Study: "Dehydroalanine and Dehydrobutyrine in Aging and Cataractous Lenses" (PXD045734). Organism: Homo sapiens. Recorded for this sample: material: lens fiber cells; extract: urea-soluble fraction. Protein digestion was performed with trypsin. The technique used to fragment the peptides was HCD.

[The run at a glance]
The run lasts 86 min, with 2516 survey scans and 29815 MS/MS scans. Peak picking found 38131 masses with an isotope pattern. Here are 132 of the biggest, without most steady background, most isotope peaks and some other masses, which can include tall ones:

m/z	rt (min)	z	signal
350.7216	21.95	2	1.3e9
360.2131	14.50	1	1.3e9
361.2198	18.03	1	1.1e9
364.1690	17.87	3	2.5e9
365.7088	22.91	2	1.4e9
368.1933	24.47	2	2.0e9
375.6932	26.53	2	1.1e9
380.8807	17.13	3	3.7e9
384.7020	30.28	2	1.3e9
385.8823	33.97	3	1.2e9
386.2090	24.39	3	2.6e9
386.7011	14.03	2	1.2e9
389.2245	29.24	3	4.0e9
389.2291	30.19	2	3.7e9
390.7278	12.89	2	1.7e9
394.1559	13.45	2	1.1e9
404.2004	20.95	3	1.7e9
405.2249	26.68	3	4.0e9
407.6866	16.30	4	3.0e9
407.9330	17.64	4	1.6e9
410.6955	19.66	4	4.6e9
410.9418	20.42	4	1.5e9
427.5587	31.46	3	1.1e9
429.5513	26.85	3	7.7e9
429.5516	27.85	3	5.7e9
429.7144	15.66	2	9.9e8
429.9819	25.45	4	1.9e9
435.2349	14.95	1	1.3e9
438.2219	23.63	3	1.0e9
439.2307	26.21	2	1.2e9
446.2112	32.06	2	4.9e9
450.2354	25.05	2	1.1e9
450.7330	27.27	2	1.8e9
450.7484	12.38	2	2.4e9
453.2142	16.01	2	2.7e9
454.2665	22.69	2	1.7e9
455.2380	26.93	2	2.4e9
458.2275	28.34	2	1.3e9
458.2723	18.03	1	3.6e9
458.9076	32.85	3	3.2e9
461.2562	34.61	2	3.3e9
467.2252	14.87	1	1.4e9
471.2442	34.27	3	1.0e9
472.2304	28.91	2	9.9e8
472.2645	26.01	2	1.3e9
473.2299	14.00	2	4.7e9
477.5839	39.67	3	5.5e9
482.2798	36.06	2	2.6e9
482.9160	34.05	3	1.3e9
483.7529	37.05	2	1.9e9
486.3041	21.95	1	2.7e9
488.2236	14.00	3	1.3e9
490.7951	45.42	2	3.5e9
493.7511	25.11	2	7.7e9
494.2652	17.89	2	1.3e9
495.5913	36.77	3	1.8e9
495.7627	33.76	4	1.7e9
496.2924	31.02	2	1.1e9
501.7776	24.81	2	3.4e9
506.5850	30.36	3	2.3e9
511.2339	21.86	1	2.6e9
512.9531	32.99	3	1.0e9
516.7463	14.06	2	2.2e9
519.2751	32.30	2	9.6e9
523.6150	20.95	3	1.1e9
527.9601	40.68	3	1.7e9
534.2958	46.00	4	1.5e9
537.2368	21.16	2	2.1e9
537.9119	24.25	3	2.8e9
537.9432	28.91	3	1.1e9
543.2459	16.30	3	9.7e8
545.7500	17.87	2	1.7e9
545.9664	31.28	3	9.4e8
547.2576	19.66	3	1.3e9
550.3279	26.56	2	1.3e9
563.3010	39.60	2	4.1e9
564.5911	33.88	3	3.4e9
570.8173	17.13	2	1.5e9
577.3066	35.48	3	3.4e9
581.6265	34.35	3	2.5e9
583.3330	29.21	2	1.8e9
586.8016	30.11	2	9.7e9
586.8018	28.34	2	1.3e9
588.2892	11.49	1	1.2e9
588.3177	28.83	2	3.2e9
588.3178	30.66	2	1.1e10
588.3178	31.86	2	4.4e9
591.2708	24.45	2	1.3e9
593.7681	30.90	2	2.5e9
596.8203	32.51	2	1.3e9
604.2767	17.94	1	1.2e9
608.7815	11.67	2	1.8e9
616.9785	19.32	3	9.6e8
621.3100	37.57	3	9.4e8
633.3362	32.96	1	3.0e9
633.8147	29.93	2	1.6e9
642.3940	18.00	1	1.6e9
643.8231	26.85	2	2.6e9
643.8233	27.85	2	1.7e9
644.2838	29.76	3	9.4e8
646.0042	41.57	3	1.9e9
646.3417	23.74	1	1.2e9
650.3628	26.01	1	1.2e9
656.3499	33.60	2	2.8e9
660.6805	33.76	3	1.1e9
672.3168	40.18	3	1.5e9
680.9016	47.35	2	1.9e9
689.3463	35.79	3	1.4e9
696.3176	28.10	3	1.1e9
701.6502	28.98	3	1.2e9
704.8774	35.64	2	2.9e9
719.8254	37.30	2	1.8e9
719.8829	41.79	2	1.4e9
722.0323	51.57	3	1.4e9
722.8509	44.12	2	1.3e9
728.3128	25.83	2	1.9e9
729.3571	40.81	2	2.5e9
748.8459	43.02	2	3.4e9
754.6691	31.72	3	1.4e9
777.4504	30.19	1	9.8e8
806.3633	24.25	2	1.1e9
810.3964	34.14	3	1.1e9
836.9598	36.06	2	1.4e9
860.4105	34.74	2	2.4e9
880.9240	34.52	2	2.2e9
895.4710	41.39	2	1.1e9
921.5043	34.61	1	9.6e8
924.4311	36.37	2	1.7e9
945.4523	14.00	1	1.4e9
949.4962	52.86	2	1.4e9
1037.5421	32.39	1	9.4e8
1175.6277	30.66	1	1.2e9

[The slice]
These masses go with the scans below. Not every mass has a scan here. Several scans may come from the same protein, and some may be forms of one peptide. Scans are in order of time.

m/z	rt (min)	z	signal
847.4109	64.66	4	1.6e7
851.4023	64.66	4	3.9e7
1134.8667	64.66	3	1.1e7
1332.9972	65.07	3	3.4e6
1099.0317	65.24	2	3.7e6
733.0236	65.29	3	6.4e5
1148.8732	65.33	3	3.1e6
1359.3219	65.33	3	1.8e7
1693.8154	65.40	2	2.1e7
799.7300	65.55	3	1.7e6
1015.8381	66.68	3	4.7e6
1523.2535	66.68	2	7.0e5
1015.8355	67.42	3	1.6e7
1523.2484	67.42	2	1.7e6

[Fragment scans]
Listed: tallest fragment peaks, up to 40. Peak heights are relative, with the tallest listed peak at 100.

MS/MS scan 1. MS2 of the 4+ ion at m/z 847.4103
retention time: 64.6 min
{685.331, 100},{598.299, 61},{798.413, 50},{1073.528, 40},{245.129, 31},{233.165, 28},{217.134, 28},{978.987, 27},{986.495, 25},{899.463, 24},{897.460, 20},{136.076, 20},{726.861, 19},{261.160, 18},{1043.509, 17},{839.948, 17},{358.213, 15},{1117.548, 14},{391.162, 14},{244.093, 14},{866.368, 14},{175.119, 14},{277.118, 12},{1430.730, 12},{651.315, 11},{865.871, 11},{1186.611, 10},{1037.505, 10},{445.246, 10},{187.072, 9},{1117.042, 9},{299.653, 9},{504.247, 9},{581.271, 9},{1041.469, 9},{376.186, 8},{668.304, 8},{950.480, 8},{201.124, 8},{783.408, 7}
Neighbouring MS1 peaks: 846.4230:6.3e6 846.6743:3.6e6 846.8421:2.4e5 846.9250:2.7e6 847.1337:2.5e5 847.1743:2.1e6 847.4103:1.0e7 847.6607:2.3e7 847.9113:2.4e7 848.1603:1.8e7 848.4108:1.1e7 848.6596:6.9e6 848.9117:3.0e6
Fragment assignments: nothing assigned
Candidates: unassigned

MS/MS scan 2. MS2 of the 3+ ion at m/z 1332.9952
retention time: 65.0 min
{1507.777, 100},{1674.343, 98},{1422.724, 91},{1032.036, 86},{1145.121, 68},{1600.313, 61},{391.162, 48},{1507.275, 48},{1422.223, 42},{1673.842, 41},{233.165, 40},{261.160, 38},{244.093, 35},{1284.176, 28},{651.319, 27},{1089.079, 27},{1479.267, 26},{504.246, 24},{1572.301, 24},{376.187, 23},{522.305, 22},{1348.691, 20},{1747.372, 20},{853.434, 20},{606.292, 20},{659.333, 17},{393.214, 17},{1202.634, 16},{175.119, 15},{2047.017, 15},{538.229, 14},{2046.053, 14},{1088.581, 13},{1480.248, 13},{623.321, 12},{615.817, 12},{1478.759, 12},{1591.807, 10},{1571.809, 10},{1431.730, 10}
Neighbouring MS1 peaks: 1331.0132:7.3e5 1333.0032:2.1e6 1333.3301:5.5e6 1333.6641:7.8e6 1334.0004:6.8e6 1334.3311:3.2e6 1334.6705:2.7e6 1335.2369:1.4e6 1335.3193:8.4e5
Fragment assignments: y(1) 175.12, a(2) 233.17, DQ internal 244.09, b(2) 261.16, b(3) 376.19, FDQ internal 391.16, b(4) 504.25, y(4) 522.31, FDQF internal 538.23, y(9)++ 615.82, a(5) 623.32, b(5) 651.32, y(10)++ 659.33, y(14)++ 853.43, y(17)++ 1032.04, y(18)++ 1088.58, y(18)++ 13C 1089.08, y(19)++ 1145.12, y(20)++ 1202.63, y(21)++ 1284.18, y(22)++ 1348.69, y(23)++ 1422.22, y(23)++ 13C 1422.72, y(24)++ 1478.76, y(24)++ 13C 1479.27, y(25)++ 1507.28, y(25)++ 13C 1507.78, y(26)++ 1571.81, y(26)++ 13C 1572.30, y(27)-NH3++ 1591.81, y(27)++ 1600.31, b(28)++ 1673.84, b(28)++ 13C 1674.34, y(29)++ 1747.37, y(17)-NH3 2046.05
Candidates:
  LFDQFFGEGLFEYDLLPFLSSTISPYYRQ(+0.98)SLFR - probable, 90%
Source protein: Alpha-crystallin A chain (CRYAA, P02489)

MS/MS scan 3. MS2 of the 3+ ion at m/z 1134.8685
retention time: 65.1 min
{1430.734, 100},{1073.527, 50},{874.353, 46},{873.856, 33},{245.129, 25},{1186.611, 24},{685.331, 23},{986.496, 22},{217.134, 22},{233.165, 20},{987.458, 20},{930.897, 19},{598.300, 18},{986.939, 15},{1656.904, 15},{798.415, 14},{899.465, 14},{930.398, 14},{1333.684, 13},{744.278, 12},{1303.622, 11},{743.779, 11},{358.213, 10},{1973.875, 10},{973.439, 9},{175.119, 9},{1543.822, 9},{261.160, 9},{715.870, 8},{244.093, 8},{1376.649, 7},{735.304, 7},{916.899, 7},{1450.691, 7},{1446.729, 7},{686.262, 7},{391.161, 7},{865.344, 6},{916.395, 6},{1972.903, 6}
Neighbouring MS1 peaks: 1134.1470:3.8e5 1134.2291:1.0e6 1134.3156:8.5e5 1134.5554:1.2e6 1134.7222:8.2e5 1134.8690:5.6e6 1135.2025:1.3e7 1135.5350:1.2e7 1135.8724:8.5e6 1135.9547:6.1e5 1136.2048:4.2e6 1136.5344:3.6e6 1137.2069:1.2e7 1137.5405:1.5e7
Fragment assignments: y(1) 175.12, PF-CO internal 217.13, a(2) 233.17, DQ internal 244.09, PF internal 245.13, b(2) 261.16, LPF internal 358.21, FDQ internal 391.16, y(4) 598.30, y(5) 685.33, y(12)++ 715.87, y(6) 798.42, y(7) 899.47, y(8) 986.50, y(9) 1073.53, y(10) 1186.61, y(11) 1333.68, y(23)++ 1376.65, y(12) 1430.73, y(13) 1543.82, y(14) 1656.90
Candidates:
  LFDQFFGEGLFEYDLLPFLSSTISPYYR with a calcium ion in place of two protons (+37.947 Da) (unlocalised) - probable, 90%
Source protein: Alpha-crystallin A chain (CRYAA, P02489)

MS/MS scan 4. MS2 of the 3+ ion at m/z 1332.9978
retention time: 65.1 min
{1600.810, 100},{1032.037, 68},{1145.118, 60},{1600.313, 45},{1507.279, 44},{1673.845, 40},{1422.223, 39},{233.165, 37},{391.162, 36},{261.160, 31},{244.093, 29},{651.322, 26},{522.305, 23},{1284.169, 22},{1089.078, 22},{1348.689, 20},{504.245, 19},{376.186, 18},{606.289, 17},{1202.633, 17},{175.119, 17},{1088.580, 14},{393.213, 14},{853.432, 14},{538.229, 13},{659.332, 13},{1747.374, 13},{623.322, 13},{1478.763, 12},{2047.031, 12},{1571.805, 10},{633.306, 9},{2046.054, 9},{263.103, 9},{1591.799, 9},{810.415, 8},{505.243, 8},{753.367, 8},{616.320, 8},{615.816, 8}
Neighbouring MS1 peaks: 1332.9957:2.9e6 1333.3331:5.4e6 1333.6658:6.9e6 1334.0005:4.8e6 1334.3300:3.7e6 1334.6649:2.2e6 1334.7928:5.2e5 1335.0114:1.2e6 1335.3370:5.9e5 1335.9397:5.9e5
Same precursor as scan 2 and at about the same time. Shared peaks include that scan's y(21)++, y(22)++, y(23)++, y(24)++, y(25)++, y(26)++, y(27)++ and y(29)++.
Fragment assignments: y(1) 175.12, a(2) 233.17, DQ internal 244.09, b(2) 261.16, FD internal 263.10, b(3) 376.19, FDQ internal 391.16, b(4) 504.25, y(4) 522.31, FDQF internal 538.23, y(9)++ 615.82, y(9)++ 13C 616.32, a(5) 623.32, b(5)-H2O 633.31, b(5) 651.32, y(10)++ 659.33, y(14)++ 853.43, y(17)++ 1032.04, y(18)++ 1088.58, y(18)++ 13C 1089.08, y(19)++ 1145.12, y(20)++ 1202.63, y(21)++ 1284.17, y(22)++ 1348.69, y(23)++ 1422.22, y(24)++ 1478.76, y(25)++ 1507.28, y(26)++ 1571.81, y(27)-NH3++ 1591.80, y(27)++ 1600.31, y(13)-H2O 1600.81, y(29)++ 1747.37, y(17)-NH3 2046.05
Candidates:
  LFDQFFGEGLFEYDLLPFLSSTISPYYRQ(+0.98)SLFR - probable, 95%
Source protein: Alpha-crystallin A chain (CRYAA, P02489)

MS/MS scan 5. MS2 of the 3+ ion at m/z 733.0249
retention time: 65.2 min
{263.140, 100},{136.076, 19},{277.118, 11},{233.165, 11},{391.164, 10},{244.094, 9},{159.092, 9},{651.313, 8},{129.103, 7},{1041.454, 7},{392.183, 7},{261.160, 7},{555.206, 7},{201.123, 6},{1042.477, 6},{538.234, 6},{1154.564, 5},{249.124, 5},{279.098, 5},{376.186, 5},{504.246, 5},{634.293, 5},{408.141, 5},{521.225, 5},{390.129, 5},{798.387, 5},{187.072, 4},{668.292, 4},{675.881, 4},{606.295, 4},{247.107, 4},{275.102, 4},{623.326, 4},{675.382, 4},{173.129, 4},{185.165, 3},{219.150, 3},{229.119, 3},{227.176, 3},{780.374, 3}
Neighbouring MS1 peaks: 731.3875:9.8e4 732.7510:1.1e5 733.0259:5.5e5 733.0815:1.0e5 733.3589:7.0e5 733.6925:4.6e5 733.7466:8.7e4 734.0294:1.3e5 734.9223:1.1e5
Relative to scan 2, the neutral mass is about 1799.91 Da lighter. Recurring here: that scan's b(2), b(3), b(4) and b(5).
Fragment assignments: imm Y 136.08, GE internal 187.07, DL-CO internal 201.12, LL internal 227.18, DL internal 229.12, a(2) 233.17, DQ internal 244.09, FE-CO internal 249.12, b(2) 261.16, y(2) 263.14, FE internal 277.12, YD internal 279.10, b(3) 376.19, EYD-H2O internal 390.13, FDQ internal 391.16, YDL internal 392.18, EYD internal 408.14, b(4) 504.25, EYDL internal 521.23, FDQF internal 538.23, FEYD internal 555.21, b(5)-NH3 634.29, b(5) 651.31, b(6)-H2O 780.37, b(6) 798.39, b(10) 1154.56
Candidates:
  LFDQFFGEGLFEYDLLPF - probable, 90%
Source protein: Alpha-crystallin A chain (CRYAA, P02489)

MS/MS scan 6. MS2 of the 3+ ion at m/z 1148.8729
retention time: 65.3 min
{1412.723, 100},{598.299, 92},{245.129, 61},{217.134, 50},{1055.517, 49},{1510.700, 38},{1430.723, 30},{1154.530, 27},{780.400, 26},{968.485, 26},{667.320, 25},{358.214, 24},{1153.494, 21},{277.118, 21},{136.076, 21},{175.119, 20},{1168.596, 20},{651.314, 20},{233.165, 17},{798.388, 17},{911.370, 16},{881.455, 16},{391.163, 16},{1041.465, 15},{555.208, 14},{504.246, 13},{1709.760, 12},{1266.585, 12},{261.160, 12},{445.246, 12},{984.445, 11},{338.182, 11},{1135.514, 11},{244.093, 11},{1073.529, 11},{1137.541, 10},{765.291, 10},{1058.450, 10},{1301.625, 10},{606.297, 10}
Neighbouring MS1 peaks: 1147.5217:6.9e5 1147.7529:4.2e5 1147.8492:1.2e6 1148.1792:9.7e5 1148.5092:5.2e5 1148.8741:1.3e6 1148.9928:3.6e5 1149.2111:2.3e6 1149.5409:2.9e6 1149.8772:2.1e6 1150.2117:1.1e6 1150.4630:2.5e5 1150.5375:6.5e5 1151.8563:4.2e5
Against scan 3, the neutral mass is about 42.01 Da heavier. Shared peaks include that scan's b(2), y(1) and y(4).
Fragment assignments: imm Y 136.08, y(1) 175.12, PF-CO internal 217.13, a(2) 233.17, DQ internal 244.09, PF internal 245.13, b(2) 261.16, FE internal 277.12, y(2) 338.18, LPF internal 358.21, FDQ internal 391.16, PFLS internal 445.25, b(4) 504.25, FEYD internal 555.21, y(4) 598.30, b(5) 651.31, y(5)-H3PO4 667.32, y(5) 765.29, y(6)-H3PO4 780.40, b(6) 798.39, y(7)-H3PO4 881.46, y(8)-H3PO4 968.49, b(8) 984.45, b(9) 1041.47, y(9)-H3PO4 1055.52, y(9) 1153.49, y(10)-H3PO4 1168.60, y(10) 1266.59, b(11) 1301.63, y(12)-H3PO4 1412.72, y(12) 1510.70
Candidates:
  LFDQFFGEGLFEYDLLPFLSSTIS(+79.97)PYYR - confident, 99%
Source protein: Alpha-crystallin A chain (CRYAA, P02489)

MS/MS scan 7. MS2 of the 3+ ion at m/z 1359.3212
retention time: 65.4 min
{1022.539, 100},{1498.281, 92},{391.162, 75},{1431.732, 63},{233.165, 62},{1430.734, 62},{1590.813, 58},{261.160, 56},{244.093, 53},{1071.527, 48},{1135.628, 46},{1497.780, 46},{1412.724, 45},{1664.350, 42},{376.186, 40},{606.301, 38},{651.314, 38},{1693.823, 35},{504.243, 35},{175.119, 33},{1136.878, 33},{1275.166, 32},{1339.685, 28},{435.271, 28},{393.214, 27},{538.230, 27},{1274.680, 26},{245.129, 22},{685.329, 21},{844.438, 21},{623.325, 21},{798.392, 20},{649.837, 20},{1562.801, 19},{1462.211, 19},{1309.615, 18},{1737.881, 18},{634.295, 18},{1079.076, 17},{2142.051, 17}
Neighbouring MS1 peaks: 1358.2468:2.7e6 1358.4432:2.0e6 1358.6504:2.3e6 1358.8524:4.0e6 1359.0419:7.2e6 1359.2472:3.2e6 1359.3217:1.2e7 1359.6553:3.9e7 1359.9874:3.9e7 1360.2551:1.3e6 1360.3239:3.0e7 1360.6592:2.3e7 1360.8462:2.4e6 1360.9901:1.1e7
Against scan 6, this peptide measures about 631.34 Da heavier. The peaks in common include scan 6's b(2), b(4), b(5), b(6) and y(1). Moved by the same mass: that scan's y(12) to 2142.05 (y(17) here).
Fragment assignments: y(1) 175.12, a(2) 233.17, DQ internal 244.09, PF internal 245.13, b(2) 261.16, b(3) 376.19, FDQ internal 391.16, y(3) 435.27, b(4) 504.24, FDQF internal 538.23, b(5)-NH3 634.30, y(10)-H3PO4++ 649.84, b(5) 651.31, b(6) 798.39, y(17)-H3PO4++ 1022.54, y(17)++ 1071.53, y(18)-H3PO4++ 1079.08, y(19)-H3PO4++ 1135.63, y(21)-H3PO4++ 1274.68, y(23)-H3PO4++ 1412.72, y(25)-H3PO4++ 1497.78, y(25)-H3PO4++ 13C 1498.28, y(27)-H3PO4++ 1590.81, y(28)-H3PO4++ 1664.35, y(29)-H3PO4++ 1737.88, y(17) 2142.05
Candidates:
  LFDQFFGEGLFEYDLLPFLSSTIS(+79.97)PYYRQSLFR - likely, 75%
  LFDQFFGEGLFEYDLLPFLSSTISPYYRQS(+79.97)LFR - unlikely, 10%
  something unlisted - unlikely, 15%
Source protein: Alpha-crystallin A chain (CRYAA, P02489)

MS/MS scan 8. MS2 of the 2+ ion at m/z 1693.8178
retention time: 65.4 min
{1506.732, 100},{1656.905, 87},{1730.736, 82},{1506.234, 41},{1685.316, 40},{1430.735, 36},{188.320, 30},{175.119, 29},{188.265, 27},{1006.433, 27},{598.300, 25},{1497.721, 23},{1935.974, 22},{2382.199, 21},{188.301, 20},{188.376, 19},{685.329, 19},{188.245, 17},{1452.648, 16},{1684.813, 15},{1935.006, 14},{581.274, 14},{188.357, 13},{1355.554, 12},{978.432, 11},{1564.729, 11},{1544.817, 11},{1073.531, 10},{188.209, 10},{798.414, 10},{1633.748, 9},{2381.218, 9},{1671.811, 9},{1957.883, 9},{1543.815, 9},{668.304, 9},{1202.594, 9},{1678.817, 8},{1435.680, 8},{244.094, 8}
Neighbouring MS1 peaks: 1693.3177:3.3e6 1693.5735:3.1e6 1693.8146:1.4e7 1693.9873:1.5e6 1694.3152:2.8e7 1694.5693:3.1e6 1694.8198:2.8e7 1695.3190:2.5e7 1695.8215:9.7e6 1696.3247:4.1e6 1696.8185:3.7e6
Fragment assignments: y(1) 175.12, DQ internal 244.09, y(4)-NH3 581.27, y(4) 598.30, y(5)-NH3 668.30, y(5) 685.33, y(6) 798.41, a(8) 978.43, b(8) 1006.43, y(9) 1073.53, y(12) 1430.74, b(12) 1452.65, y(25)-NH3++ 1497.72, y(25)++ 1506.23, y(25)++ 13C 1506.73, y(13) 1543.82, y(13) 13C 1544.82, y(14) 1656.91, precursor-H2O++ 1684.81, precursor-NH3++ 1685.32, b(14) 1730.74, y(16) 1935.01, y(20) 2381.22
Candidates:
  LFDQFFGEGLFEYDLLPFLSSTISPYYR and a sodium ion in place of a proton (+21.982 Da), position not fixed by the fragments - possible, 40%
  something unlisted - possible, 60%
Source protein: Alpha-crystallin A chain (CRYAA, P02489), if the peptide is right

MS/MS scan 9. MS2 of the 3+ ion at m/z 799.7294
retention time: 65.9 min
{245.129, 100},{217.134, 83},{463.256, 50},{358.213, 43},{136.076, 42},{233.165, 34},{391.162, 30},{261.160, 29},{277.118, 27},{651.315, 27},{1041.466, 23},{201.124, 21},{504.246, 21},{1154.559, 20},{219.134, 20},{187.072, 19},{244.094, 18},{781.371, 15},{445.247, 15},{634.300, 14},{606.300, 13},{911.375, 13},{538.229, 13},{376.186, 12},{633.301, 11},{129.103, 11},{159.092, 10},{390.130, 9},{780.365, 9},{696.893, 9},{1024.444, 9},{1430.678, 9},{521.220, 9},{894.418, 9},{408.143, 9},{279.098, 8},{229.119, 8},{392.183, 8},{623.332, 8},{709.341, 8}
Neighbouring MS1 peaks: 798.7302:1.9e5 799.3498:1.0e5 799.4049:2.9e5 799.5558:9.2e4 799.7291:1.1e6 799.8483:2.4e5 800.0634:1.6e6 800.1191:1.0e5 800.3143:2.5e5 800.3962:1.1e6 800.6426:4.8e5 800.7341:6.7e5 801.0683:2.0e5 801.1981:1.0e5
Relative to scan 5, the neutral mass is about 200.11 Da heavier. Shared peaks include that scan's b(2), b(3), b(4), b(5) and b(10). Moved by the same mass: that scan's y(2) to 463.26 (y(4) here).
Fragment assignments: imm Y 136.08, GE internal 187.07, y(2)-H2O 201.12, PF-CO internal 217.13, y(2) 219.13, DL internal 229.12, a(2) 233.17, DQ internal 244.09, PF internal 245.13, b(2) 261.16, FE internal 277.12, YD internal 279.10, LPF internal 358.21, b(3) 376.19, EYD-H2O internal 390.13, FDQ internal 391.16, YDL internal 392.18, EYD internal 408.14, y(4)-H2O 445.25, y(4) 463.26, b(4) 504.25, FDQF internal 538.23, b(5)-H2O 633.30, b(5) 651.32, b(6)-H2O 780.37, b(9)-NH3 1024.44, b(9) 1041.47, b(10) 1154.56
Candidates:
  LFDQFFGEGLFEYDLLPFLS - probable, 90%
Source protein: Alpha-crystallin A chain (CRYAA, P02489)

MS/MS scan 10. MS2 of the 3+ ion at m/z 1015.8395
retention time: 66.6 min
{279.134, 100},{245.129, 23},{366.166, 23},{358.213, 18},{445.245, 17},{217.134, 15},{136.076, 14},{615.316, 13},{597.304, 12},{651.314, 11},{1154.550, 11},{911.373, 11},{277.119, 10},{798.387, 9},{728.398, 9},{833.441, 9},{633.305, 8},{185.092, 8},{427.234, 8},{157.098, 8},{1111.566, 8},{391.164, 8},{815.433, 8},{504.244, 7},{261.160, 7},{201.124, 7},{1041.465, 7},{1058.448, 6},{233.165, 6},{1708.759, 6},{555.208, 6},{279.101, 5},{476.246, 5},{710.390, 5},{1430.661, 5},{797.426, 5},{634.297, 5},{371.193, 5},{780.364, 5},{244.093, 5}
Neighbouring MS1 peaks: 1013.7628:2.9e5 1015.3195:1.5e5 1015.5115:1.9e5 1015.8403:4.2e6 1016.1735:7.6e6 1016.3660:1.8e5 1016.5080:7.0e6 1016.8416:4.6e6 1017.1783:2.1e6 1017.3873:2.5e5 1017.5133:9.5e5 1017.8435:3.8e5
Relative to scan 9, this peptide measures about 648.33 Da heavier. The peaks in common include scan 9's b(2), b(4), b(5), b(9) and b(10). Moved by the same mass: scan 9's y(4) to 1111.57 (y(10) here).
Fragment assignments: imm Y 136.08, SP-CO internal 157.10, SP internal 185.09, LS internal 201.12, PF-CO internal 217.13, a(2) 233.17, DQ internal 244.09, PF internal 245.13, b(2) 261.16, FE internal 277.12, y(2) 279.13, LPF internal 358.21, y(3) 366.17, FDQ internal 391.16, PFLS internal 445.25, b(4) 504.24, FEYD internal 555.21, b(5)-H2O 633.31, b(5) 651.31, b(6)-H2O 780.36, b(6) 798.39, b(9) 1041.47, y(10) 1111.57, b(10) 1154.55, b(12) 1430.66, b(14) 1708.76
Candidates:
  LFDQFFGEGLFEYDLLPFLSSTISPY - probable, 90%
Source protein: Alpha-crystallin A chain (CRYAA, P02489)

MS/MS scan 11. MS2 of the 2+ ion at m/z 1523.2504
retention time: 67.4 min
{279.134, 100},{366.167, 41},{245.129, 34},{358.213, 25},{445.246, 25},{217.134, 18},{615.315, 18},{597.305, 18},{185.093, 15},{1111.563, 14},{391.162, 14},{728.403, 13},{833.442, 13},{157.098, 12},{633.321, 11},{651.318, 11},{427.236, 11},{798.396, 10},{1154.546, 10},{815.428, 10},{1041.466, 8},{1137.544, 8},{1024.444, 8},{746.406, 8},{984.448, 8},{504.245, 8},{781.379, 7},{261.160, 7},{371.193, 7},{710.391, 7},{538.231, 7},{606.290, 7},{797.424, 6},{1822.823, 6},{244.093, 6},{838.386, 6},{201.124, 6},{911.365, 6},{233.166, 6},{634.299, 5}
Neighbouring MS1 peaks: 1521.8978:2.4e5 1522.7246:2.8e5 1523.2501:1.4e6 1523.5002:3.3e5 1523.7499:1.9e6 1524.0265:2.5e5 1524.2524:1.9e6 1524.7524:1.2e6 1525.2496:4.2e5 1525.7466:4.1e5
Same neutral mass as scan 10, in a different charge state. The peaks in common include that scan's b(4), b(5), b(6), b(9), b(10), y(2), y(3) and y(10).
Fragment assignments: SP-CO internal 157.10, SP internal 185.09, LS internal 201.12, PF-CO internal 217.13, a(2) 233.17, DQ internal 244.09, PF internal 245.13, b(2) 261.16, y(2) 279.13, LPF internal 358.21, y(3) 366.17, FDQ internal 391.16, PFLS internal 445.25, b(4) 504.25, FDQF internal 538.23, PFLSST internal 633.32, b(5)-NH3 634.30, b(5) 651.32, b(6) 798.40, b(7)-NH3 838.39, b(8) 984.45, b(9)-NH3 1024.44, b(9) 1041.47, y(10) 1111.56, b(10)-NH3 1137.54, b(10) 1154.55
Candidates:
  LFDQFFGEGLFEYDLLPFLSSTISPY - probable, 90%
Source protein: Alpha-crystallin A chain (CRYAA, P02489)

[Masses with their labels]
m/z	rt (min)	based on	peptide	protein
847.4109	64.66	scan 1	unknown	-
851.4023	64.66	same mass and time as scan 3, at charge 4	LFDQFFGEGLFEYDLLPFLSSTISPYYR with a calcium ion in place of two protons (+37.947 Da) (unlocalised)	CRYAA
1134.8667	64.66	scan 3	LFDQFFGEGLFEYDLLPFLSSTISPYYR + a calcium ion in place of two protons (+37.947 Da) (site open)	CRYAA
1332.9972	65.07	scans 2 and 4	LFDQFFGEGLFEYDLLPFLSSTISPYYRQ(+0.98)SLFR	CRYAA
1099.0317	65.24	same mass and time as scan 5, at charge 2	LFDQFFGEGLFEYDLLPF	CRYAA
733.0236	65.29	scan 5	LFDQFFGEGLFEYDLLPF	CRYAA
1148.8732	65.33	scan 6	LFDQFFGEGLFEYDLLPFLSSTIS(+79.97)PYYR	CRYAA
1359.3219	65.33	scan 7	LFDQFFGEGLFEYDLLPFLSSTIS(+79.97)PYYRQSLFR (site uncertain)	CRYAA
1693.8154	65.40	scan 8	LFDQFFGEGLFEYDLLPFLSSTISPYYR with a sodium ion in place of a proton (+21.982 Da) (unlocalised) (only a guess)	CRYAA, if the peptide is right
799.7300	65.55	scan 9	LFDQFFGEGLFEYDLLPFLS	CRYAA
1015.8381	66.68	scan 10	LFDQFFGEGLFEYDLLPFLSSTISPY	CRYAA
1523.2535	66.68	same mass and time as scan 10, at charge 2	LFDQFFGEGLFEYDLLPFLSSTISPY	CRYAA
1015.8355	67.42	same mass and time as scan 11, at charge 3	LFDQFFGEGLFEYDLLPFLSSTISPY	CRYAA
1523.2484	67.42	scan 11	LFDQFFGEGLFEYDLLPFLSSTISPY	CRYAA

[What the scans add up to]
- Scans 2, 3, 4, 5, 6, 7, 9, 10 and 11: 5 peptides of Alpha-crystallin A chain (CRYAA, P02489). These scans cover residues 22-54 of its 173 residues. Scan 8 may belong here too.